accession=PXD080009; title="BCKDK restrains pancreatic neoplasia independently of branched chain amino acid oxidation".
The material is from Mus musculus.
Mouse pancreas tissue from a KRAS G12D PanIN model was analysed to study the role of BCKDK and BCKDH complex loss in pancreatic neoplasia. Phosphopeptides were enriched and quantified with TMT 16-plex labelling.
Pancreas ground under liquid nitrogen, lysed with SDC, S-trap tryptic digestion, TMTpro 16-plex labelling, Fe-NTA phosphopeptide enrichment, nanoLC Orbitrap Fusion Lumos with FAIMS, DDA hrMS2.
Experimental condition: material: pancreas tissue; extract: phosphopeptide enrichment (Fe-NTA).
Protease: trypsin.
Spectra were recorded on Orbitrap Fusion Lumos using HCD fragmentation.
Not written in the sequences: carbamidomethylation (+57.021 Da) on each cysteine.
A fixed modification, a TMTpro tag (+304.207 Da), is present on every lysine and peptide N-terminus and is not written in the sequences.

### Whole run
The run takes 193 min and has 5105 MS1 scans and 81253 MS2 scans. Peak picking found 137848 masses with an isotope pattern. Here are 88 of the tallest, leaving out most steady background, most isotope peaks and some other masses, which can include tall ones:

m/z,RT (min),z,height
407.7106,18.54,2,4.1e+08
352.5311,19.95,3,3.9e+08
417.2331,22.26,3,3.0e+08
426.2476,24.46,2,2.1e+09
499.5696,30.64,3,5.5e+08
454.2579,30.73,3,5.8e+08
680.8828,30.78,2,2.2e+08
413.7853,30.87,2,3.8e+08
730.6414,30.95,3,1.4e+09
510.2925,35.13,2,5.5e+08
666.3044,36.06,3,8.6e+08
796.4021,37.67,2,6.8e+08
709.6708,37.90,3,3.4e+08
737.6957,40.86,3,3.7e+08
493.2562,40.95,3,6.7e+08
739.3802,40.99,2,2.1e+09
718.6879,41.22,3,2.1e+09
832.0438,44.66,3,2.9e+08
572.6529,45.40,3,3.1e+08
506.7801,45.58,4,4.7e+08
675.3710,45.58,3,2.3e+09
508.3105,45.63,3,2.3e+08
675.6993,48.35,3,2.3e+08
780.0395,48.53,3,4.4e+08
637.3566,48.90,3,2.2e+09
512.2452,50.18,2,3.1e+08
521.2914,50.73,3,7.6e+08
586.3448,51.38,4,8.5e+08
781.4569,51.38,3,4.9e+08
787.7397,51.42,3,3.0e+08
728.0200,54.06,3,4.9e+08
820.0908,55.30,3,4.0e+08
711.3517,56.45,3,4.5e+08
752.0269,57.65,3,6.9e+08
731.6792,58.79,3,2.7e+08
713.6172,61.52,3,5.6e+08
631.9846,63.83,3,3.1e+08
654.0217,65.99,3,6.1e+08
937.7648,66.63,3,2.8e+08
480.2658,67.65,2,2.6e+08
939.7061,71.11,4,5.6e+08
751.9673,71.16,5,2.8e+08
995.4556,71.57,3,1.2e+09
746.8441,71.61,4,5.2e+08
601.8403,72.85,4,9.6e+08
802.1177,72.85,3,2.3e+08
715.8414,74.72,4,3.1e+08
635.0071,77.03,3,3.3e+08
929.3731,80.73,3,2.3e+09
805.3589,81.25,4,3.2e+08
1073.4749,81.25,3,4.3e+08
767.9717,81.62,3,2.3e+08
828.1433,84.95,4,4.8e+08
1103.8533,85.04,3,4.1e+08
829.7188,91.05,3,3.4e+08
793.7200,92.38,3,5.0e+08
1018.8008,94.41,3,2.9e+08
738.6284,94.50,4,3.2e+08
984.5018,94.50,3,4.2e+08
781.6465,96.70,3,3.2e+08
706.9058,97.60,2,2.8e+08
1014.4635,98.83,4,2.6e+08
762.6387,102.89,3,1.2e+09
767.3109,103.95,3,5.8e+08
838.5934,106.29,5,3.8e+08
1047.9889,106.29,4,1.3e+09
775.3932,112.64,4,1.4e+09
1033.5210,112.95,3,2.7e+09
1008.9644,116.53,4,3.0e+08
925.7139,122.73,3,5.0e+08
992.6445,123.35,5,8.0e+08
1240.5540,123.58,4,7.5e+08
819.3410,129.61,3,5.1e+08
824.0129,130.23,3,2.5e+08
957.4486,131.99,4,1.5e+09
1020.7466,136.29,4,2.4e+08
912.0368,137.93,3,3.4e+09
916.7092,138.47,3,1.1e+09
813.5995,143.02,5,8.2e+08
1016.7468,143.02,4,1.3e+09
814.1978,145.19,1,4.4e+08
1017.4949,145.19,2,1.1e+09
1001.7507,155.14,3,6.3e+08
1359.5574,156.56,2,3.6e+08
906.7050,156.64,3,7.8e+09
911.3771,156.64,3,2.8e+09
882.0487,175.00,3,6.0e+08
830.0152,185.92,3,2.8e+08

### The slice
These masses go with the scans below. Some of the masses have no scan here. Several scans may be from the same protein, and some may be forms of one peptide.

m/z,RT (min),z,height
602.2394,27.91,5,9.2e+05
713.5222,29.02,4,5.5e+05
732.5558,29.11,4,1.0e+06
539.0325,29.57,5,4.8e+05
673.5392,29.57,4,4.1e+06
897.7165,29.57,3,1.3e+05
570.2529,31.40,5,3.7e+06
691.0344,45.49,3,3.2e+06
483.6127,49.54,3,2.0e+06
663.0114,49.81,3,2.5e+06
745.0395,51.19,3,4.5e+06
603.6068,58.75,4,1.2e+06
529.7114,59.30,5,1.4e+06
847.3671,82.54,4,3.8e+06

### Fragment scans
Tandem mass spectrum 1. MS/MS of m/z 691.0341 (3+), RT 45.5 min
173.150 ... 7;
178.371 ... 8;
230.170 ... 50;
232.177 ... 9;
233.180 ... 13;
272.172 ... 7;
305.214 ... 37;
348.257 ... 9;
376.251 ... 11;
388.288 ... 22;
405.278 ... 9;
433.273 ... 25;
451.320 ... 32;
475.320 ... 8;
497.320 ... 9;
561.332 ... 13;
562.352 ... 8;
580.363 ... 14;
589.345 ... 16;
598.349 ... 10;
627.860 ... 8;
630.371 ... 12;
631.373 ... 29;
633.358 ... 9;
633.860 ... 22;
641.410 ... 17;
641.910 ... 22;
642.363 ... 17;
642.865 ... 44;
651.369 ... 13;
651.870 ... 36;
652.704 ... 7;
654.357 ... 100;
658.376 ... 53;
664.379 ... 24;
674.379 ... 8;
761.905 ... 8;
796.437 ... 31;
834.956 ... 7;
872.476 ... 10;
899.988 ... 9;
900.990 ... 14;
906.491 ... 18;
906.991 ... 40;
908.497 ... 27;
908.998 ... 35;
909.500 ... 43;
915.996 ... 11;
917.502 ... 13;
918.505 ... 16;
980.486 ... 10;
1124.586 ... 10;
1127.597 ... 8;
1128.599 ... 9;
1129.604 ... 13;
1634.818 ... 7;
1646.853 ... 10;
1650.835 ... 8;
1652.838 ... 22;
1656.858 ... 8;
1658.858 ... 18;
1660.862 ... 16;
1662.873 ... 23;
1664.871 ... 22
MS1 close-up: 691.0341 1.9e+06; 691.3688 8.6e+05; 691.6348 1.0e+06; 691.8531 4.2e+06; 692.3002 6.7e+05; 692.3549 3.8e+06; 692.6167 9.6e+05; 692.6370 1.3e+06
Annotation: [(451.320, "y1 +K"), (580.363, "y2 +E"), (796.437, "y4 +SE"), (433.273, "b1 +Q"), (561.332, "b2 +Q"), (497.320, "b3++ +K"), (562.352, "y2-H2O"), (980.486, "y6-H3PO4"), (589.345, "b5-H3PO4++"), (761.905, "b8-H3PO4++"), (405.278, "a1"), (658.376, "precursor-H3PO4+++"), (305.214, "intact tag")]
Best match: QQKS[+79.9663]DSEEK
Probability: 95%
Runners-up: QQKSDS[+79.9663]EEK (prob. 5%)
The peaks do not settle the modification site.

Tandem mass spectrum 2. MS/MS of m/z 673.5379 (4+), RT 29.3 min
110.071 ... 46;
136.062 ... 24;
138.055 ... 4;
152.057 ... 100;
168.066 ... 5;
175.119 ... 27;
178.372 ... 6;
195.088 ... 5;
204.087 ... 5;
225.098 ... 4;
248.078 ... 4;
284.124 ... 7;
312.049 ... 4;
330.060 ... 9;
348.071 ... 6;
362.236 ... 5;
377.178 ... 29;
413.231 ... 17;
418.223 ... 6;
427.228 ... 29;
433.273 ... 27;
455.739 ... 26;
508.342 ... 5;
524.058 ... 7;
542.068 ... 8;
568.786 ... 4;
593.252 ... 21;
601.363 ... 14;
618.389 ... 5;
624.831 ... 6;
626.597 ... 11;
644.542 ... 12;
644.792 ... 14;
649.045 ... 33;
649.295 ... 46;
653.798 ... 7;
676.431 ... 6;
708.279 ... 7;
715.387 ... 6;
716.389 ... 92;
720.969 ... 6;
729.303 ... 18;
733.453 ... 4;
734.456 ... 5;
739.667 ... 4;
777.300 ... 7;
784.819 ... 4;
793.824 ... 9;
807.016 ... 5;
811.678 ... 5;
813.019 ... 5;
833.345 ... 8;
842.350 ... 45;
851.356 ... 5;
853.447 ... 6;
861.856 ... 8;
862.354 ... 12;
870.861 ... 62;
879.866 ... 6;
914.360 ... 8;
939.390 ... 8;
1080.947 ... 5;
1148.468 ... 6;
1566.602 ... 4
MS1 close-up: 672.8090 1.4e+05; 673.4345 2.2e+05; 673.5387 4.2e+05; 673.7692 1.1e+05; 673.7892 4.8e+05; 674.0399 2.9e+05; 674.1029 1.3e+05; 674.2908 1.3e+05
Annotation: [(175.119, "y1 +R"), (377.178, "y3 +SD"), (593.252, "y5 +TD"), (708.279, "y6 +D"), (777.300, "y22+++"), (362.236, "b1 +G"), (433.273, "b2 +A"), (601.363, "b4 +PA"), (716.389, "b5 +D"), (853.447, "b6 +H"), (427.228, "b6++"), (455.739, "b7++ +G"), (568.786, "b9++ +PE"), (914.360, "y8-H3PO4"), (729.303, "y14-H3PO4++"), (793.824, "y15-H3PO4++"), (842.350, "y16-H3PO4++"), (870.861, "y17-H3PO4++"), (939.390, "y18-H3PO4++"), (1080.947, "y21-H3PO4++"), (418.223, "b6-H2O++"), (649.045, "precursor-H3PO4++++"), (195.088, "HG internal"), (284.124, "PAD internal"), (110.071, "immonium H"), (649.295, "precursor-H3PO4++++ 13C")]
Best match: GAPADHGPEGSGGERHS[+79.9663]DTDSDR
Probability: 95%
Runners-up: none

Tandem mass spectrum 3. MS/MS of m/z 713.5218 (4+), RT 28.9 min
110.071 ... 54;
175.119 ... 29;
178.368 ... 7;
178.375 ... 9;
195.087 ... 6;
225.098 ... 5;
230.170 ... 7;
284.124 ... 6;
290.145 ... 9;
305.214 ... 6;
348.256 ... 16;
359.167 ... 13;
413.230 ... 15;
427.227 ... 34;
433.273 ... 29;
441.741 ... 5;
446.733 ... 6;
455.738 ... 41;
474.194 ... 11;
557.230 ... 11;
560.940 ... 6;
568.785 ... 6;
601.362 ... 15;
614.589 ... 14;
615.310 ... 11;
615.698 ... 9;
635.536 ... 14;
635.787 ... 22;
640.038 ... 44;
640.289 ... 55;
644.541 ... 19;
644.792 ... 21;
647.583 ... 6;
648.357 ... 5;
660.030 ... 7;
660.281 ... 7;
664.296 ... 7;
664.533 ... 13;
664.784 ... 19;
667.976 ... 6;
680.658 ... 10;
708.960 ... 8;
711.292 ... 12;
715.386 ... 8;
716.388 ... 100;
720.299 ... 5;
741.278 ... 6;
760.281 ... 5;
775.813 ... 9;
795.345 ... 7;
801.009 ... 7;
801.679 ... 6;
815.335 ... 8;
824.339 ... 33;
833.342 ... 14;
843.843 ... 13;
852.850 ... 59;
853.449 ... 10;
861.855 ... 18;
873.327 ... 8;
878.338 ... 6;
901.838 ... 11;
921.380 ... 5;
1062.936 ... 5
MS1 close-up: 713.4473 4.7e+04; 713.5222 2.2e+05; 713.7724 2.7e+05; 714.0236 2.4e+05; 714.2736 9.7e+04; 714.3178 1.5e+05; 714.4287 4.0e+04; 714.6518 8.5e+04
Relative to scan 2, the neutral mass is about 159.94 Da heavier. Recurring here: scan 2's b2, b4, b5, b6, b6++, b7++, b9++ and y1.
Annotation: [(175.119, "y1 +R"), (290.145, "y2 +D"), (433.273, "b2 +GA"), (601.362, "b4 +PA"), (716.388, "b5 +D"), (853.449, "b6 +H"), (427.227, "b6++"), (455.738, "b7++ +G"), (568.785, "b9++ +PE"), (359.167, "y3-H3PO4"), (474.194, "y4-H3PO4"), (615.698, "y9-H3PO4++"), (446.733, "b7-H2O++"), (284.124, "PAD internal"), (110.071, "immonium H"), (305.214, "intact tag")]
Best match: GAPADHGPEGSGGERHS[+79.9663]DT[+79.9663]DS[+79.9663]DR
Probability: 65%
Runners-up: GAPADHGPEGS[+79.9663]GGERHS[+79.9663]DTDS[+79.9663]DR (prob. 15%); GAPADHGPEGS[+79.9663]GGERHSDT[+79.9663]DS[+79.9663]DR (prob. 10%)
The peaks do not settle the modification site.

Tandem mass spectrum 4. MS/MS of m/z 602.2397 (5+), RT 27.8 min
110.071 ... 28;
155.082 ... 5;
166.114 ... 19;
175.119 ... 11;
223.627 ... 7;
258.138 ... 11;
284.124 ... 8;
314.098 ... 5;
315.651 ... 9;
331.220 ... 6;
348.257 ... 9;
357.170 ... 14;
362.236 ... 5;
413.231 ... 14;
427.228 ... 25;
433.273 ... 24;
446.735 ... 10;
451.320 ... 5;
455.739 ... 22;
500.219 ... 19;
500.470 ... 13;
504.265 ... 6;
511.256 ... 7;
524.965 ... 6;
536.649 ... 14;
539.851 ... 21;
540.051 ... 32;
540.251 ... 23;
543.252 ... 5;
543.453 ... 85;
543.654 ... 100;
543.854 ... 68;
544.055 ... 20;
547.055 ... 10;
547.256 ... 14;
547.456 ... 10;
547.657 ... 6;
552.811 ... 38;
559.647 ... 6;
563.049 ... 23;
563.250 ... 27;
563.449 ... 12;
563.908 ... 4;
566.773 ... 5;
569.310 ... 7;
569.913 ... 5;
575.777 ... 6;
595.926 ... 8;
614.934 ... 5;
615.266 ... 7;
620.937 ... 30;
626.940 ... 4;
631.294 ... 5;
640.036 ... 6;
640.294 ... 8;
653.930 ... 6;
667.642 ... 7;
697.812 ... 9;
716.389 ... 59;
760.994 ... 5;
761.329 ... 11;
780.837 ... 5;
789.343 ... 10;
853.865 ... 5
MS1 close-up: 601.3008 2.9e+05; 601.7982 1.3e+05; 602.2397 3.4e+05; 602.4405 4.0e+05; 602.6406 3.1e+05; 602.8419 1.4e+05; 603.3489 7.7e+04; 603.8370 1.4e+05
Annotation: [(175.119, "y1 +R"), (331.220, "y2 +R"), (166.114, "y2++"), (223.627, "y3++ +D"), (362.236, "b1 +G"), (433.273, "b2 +A"), (716.389, "b5 +PAD"), (427.228, "b6++ +H"), (455.739, "b7++ +G"), (504.265, "b8++ +P"), (258.138, "y4-H3PO4++"), (315.651, "y5-H3PO4++"), (446.735, "b7-H2O++"), (284.124, "PAD internal"), (110.071, "immonium H")]
Best match: GAPADHGPEGSGGERHS[+79.9663]DT[+79.9663]DS[+79.9663]DRR
Probability: 35%
Runners-up: GAPADHGPEGS[+79.9663]GGERHS[+79.9663]DTDS[+79.9663]DRR (prob. 25%); GAPADHGPEGS[+79.9663]GGERHSDT[+79.9663]DS[+79.9663]DRR (prob. 25%); anything else (prob. 15%)
The peaks do not settle the modification site.

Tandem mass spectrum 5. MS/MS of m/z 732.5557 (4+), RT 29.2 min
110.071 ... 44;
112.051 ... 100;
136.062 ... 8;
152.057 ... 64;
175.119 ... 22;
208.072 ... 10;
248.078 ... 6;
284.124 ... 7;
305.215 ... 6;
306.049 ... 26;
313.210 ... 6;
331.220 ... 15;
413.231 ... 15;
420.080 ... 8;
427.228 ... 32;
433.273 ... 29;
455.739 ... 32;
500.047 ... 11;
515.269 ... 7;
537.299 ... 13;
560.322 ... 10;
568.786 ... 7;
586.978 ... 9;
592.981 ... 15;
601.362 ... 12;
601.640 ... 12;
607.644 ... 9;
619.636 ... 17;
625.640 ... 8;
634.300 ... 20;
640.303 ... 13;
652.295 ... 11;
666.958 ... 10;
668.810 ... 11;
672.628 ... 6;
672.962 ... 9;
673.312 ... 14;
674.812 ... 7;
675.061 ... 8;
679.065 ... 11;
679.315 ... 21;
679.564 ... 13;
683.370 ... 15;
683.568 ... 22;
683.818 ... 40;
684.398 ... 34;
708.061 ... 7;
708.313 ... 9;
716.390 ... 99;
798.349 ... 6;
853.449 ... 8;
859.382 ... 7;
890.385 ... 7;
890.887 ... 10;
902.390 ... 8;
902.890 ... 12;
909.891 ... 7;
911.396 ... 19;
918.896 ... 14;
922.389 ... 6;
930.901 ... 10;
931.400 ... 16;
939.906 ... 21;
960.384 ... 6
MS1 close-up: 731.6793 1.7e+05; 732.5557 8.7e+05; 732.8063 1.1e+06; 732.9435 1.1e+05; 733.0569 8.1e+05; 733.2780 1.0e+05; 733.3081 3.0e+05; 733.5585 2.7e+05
Annotation: [(175.119, "y1 +R"), (331.220, "y2 +R"), (433.273, "b2 +GA"), (601.362, "b4 +PA"), (716.390, "b5 +D"), (853.449, "b6 +H"), (427.228, "b6++"), (455.739, "b7++ +G"), (568.786, "b9++ +PE"), (313.210, "y2-H2O"), (515.269, "y4-H3PO4"), (960.384, "y17-H3PO4++"), (708.061, "precursor-H3PO4++++"), (284.124, "PAD internal"), (110.071, "immonium H"), (305.215, "intact tag"), (708.313, "precursor-H3PO4++++ 13C")]
Best match: GAPADHGPEGSGGERHS[+79.9663]DTDS[+79.9663]DRR
Probability: 35%
Runners-up: GAPADHGPEGSGGERHSDT[+79.9663]DS[+79.9663]DRR (prob. 30%); GAPADHGPEGS[+79.9663]GGERHSDTDS[+79.9663]DRR (prob. 15%); anything else (prob. 20%)
The peaks do not settle the modification site.

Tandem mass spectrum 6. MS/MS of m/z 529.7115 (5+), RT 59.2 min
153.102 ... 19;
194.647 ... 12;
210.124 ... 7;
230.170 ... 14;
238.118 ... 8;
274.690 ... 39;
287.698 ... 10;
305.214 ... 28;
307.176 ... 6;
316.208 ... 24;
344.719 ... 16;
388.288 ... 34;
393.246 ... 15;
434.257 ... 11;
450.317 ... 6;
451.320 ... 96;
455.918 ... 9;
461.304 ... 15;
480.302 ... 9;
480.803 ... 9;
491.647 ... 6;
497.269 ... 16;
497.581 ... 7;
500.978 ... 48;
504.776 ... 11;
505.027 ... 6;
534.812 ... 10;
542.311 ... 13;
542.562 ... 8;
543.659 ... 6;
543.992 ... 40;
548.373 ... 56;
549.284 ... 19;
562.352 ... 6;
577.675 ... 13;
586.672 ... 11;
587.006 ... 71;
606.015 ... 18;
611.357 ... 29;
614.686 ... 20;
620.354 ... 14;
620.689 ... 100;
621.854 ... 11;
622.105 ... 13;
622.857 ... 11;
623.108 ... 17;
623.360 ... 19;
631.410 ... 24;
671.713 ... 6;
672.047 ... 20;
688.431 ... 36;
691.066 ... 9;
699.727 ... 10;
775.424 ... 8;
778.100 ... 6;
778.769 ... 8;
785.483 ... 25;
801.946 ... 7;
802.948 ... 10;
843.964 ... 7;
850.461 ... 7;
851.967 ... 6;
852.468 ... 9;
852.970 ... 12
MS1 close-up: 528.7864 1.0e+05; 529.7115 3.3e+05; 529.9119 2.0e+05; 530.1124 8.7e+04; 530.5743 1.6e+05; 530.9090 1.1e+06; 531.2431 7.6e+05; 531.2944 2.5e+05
Annotation: [(451.320, "y1 +K"), (548.373, "y2 +P"), (274.690, "y2++"), (631.410, "y3 +T[-18.0106]"), (316.208, "y3++"), (688.431, "y4 +G"), (344.719, "y4++"), (785.483, "y5 +P"), (393.246, "y5++"), (434.257, "b1 +E"), (549.284, "b2 +D"), (534.812, "b4++ +SK"), (500.978, "b5+++ +K"), (543.992, "b6+++ +E"), (587.006, "b7+++ +E"), (620.689, "b8+++ +T"), (672.047, "b10+++ +PG"), (699.727, "b11+++ +T[-18.0106]"), (238.118, "PGT[-18.0106] internal"), (562.352, "KE internal"), (305.214, "intact tag")]
Best match: EDSKKEETPGT[-18.0106]PK
Probability: 90%
Runners-up: none

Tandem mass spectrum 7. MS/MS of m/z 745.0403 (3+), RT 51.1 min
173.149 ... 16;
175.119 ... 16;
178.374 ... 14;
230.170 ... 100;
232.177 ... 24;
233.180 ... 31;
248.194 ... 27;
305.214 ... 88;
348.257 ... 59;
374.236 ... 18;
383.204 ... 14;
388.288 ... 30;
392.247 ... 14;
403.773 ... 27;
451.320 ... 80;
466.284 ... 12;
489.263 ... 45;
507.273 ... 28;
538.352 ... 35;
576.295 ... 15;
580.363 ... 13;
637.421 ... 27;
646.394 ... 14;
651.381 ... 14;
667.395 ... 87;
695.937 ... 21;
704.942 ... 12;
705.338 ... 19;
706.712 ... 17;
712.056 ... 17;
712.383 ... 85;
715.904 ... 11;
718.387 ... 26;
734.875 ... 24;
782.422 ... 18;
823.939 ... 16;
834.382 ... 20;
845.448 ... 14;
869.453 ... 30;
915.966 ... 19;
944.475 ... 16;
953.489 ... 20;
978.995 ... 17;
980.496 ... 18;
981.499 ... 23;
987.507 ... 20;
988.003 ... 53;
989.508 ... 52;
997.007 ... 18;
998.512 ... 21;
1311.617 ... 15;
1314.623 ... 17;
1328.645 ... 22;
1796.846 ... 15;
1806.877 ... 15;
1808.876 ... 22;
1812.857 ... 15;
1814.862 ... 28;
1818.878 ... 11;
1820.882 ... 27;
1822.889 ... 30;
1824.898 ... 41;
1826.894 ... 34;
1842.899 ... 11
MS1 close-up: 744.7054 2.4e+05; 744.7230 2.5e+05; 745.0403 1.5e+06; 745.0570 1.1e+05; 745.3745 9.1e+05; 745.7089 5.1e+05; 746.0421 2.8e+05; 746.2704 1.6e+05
Annotation: [(451.320, "y1 +K"), (580.363, "y2 +E"), (667.395, "y3 +S"), (782.422, "y4 +D"), (869.453, "y5 +S"), (651.381, "y6++ +K"), (715.904, "y7++ +E"), (392.247, "b1 +S"), (507.273, "b2 +D"), (383.204, "y4-NH3++"), (489.263, "b2-H2O"), (576.295, "b3-H3PO4"), (705.338, "b4-H3PO4"), (834.382, "b5-H3PO4"), (734.875, "b8-H3PO4++"), (712.383, "precursor-H3PO4+++"), (305.214, "intact tag")]
Best match: SDS[+79.9663]EEKSDSEK
Probability: 95%
Runners-up: none

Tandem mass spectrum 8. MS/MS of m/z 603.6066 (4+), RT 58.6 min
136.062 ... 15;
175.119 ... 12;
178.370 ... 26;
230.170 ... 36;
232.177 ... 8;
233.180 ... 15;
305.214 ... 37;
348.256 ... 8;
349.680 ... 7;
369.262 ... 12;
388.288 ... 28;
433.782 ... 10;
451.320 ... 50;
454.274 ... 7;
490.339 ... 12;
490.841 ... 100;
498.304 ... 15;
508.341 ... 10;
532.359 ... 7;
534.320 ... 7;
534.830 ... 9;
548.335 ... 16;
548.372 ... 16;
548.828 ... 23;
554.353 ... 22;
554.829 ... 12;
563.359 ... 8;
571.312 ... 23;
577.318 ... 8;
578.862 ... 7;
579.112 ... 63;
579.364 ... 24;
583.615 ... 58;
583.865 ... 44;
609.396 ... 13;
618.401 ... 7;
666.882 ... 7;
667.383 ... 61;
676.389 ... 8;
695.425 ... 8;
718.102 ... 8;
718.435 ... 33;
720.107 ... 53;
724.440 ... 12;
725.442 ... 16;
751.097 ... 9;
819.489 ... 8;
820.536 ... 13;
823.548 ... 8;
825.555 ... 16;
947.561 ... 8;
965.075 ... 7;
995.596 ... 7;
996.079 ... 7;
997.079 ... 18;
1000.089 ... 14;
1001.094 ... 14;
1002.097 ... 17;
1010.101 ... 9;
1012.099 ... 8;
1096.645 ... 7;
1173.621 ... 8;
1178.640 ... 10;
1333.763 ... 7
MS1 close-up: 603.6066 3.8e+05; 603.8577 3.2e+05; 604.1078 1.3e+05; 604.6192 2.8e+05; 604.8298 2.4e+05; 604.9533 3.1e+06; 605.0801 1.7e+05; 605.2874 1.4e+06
Annotation: [(451.320, "y1 +K"), (490.841, "y3++ +PK"), (369.262, "b1++ +K"), (433.782, "b2++ +E"), (995.596, "b3 +E"), (498.304, "b3++"), (1096.645, "b4 +T"), (548.828, "b4++"), (532.359, "y4-H3PO4++"), (609.396, "y6-H3PO4++"), (724.440, "y8-H3PO4++"), (1333.763, "b7-H3PO4"), (667.383, "b7-H3PO4++"), (579.112, "precursor-H3PO4++++"), (305.214, "intact tag"), (579.364, "precursor-H3PO4++++ 13C")]
Best match: KEETPGT[+79.9663]PKK
Probability: 99%
Runners-up: none

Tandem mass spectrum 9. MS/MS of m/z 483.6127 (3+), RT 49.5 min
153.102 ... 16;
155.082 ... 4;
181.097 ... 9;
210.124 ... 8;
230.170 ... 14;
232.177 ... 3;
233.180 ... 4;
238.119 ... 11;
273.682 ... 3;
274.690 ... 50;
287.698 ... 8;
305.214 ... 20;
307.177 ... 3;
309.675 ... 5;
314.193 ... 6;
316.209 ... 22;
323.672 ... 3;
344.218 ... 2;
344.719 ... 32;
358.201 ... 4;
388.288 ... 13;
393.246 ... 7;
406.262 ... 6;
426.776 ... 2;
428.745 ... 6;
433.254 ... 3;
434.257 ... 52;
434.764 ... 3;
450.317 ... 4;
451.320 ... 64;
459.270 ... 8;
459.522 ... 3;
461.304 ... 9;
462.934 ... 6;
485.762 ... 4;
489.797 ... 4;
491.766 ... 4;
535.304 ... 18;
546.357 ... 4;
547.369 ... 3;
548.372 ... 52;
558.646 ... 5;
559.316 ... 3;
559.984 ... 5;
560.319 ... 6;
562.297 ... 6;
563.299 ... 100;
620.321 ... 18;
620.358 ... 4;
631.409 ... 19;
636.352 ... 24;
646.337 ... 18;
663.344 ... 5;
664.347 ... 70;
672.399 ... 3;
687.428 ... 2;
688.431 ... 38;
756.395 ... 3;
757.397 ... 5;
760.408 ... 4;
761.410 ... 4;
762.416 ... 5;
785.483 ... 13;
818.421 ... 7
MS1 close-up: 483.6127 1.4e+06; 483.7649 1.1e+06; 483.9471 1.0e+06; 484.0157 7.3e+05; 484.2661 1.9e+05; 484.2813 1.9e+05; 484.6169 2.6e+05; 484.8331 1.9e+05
Compared with scan 6, the neutral mass is about 1195.70 Da lighter. Shared peaks include scan 6's y2, y2++, y3, y3++, y4, y4++, y5 and y5++.
Annotation: [(451.320, "y1 +K"), (548.372, "y2 +P"), (274.690, "y2++"), (631.409, "y3 +T[-18.0106]"), (316.209, "y3++"), (688.431, "y4 +G"), (344.719, "y4++"), (785.483, "y5 +P"), (393.246, "y5++"), (434.257, "b1 +E"), (563.299, "b2 +E"), (664.347, "b3 +T"), (818.421, "b5 +PG"), (434.764, "y6-H2O++"), (646.337, "b3-H2O"), (406.262, "a1"), (535.304, "a2"), (636.352, "a3"), (153.102, "T[-18.0106]P-CO internal"), (155.082, "PG internal"), (181.097, "T[-18.0106]P internal"), (238.119, "PGT[-18.0106] internal"), (305.214, "intact tag")]
Best match: EETPGT[-18.0106]PK
Probability: 90%
Runners-up: none

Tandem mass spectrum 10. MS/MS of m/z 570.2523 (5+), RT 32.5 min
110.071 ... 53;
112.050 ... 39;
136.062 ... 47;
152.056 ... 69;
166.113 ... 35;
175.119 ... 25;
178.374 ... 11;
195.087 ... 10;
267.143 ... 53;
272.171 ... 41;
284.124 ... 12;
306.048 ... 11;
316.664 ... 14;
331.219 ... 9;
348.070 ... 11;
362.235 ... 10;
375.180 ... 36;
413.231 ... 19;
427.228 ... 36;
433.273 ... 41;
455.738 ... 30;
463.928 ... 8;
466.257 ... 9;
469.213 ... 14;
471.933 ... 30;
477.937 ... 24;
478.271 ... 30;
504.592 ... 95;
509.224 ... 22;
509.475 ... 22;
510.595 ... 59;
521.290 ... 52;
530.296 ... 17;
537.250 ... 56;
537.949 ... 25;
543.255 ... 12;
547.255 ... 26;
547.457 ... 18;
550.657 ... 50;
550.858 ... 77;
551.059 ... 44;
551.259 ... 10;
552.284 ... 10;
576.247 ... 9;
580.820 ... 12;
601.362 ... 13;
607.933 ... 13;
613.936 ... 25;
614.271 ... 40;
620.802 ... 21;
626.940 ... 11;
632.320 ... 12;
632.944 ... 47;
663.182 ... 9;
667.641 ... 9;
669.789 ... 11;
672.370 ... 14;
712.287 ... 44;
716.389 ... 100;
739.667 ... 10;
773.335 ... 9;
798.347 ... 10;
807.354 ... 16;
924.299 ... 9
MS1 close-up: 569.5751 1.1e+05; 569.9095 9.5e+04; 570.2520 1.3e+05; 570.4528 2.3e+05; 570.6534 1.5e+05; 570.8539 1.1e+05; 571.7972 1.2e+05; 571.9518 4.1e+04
Compared with scan 2, this peptide measures about 156.10 Da heavier. Shared peaks include scan 2's b1, b2, b4, b5, b6++, b7++ and y1.
Annotation: [(175.119, "y1 +R"), (331.219, "y2 +R"), (166.113, "y2++"), (267.143, "y4++ +SD"), (375.180, "y6++ +TD"), (362.235, "b1 +G"), (433.273, "b2 +A"), (601.362, "b4 +PA"), (716.389, "b5 +D"), (427.228, "b6++ +H"), (455.738, "b7++ +G"), (632.944, "b16+++"), (614.271, "y10-NH3++"), (807.354, "y15-H3PO4++"), (550.657, "precursor-H3PO4^5"), (284.124, "PAD internal"), (110.071, "immonium H"), (550.858, "precursor-H3PO4^5 13C"), (551.059, "precursor-H3PO4^5 13C2"), (551.259, "precursor-H3PO4^5 13C3")]
Best match: GAPADHGPEGS[+79.9663]GGERHSDTDSDRR
Probability: 55%
Runners-up: GAPADHGPEGSGGERHS[+79.9663]DTDSDRR (prob. 40%)
The peaks do not settle the modification site.

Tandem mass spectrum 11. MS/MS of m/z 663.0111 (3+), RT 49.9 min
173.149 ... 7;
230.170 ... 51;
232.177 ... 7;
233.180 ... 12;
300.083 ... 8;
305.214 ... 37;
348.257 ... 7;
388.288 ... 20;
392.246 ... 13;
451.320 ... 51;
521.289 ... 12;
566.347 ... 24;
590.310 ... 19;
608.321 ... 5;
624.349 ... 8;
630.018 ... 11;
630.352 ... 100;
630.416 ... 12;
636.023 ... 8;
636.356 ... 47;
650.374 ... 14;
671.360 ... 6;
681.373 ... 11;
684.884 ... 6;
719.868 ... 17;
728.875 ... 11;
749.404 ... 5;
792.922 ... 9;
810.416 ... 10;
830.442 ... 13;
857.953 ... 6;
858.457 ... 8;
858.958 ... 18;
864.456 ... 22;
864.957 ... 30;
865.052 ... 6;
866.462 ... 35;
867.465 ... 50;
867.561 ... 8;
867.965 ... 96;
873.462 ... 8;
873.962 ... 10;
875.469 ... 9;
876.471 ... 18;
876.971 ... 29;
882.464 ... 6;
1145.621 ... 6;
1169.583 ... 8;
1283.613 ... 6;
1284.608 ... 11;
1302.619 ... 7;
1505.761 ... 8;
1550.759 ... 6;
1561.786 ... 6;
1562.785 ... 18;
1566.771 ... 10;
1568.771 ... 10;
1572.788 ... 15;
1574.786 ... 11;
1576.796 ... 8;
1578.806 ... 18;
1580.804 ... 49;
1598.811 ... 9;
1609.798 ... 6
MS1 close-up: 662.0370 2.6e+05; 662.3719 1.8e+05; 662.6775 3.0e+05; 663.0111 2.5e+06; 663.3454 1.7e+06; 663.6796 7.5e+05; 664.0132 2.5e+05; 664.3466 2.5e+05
Annotation: [(451.320, "y1 +K"), (566.347, "y2 +D"), (681.373, "y3 +D"), (810.416, "y4 +E"), (650.374, "y6++ +GK"), (392.246, "b1 +S"), (521.289, "b2 +E"), (684.884, "y7-H3PO4++"), (749.404, "y8-H3PO4++"), (590.310, "b3-H3PO4"), (719.868, "b8-H3PO4++"), (630.352, "precursor-H3PO4+++"), (305.214, "intact tag")]
Best match: SES[+79.9663]GKEDDK
Probability: 99%
Runners-up: none

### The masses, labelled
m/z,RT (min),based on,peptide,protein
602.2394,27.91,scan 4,GAPADHGPEGSGGERHS[+79.9663]DT[+79.9663]DS[+79.9663]DRR (only a guess),"Sec62, if the peptide is right"
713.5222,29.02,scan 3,GAPADHGPEGSGGERHS[+79.9663]DT[+79.9663]DS[+79.9663]DR (site uncertain),Sec62
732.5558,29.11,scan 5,GAPADHGPEGSGGERHS[+79.9663]DTDS[+79.9663]DRR (only a guess),"Sec62, if the peptide is right"
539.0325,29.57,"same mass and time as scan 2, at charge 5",GAPADHGPEGSGGERHS[+79.9663]DTDSDR,Sec62
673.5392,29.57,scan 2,GAPADHGPEGSGGERHS[+79.9663]DTDSDR,Sec62
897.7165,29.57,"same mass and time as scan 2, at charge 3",GAPADHGPEGSGGERHS[+79.9663]DTDSDR,Sec62
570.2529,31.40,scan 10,GAPADHGPEGS[+79.9663]GGERHSDTDSDRR (site uncertain),Sec62
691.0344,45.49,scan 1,QQKS[+79.9663]DSEEK (site uncertain),Sec62
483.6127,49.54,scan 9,EETPGT[-18.0106]PK,Sec62
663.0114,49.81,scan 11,SES[+79.9663]GKEDDK,Sec62
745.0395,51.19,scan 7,SDS[+79.9663]EEKSDSEK,Sec62
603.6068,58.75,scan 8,KEETPGT[+79.9663]PKK,Sec62
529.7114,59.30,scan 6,EDSKKEETPGT[-18.0106]PK,Sec62
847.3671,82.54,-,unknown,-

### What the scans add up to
- Scans 1, 2, 3, 6, 7, 8, 9, 10 and 11: 8 peptides of Translocation protein SEC62 (Sec62, Q8BU14). These scans cover residues 115-123, 148-161, 304-317 and 325-348 of its 398 residues. Scans 4 and 5 may belong here too.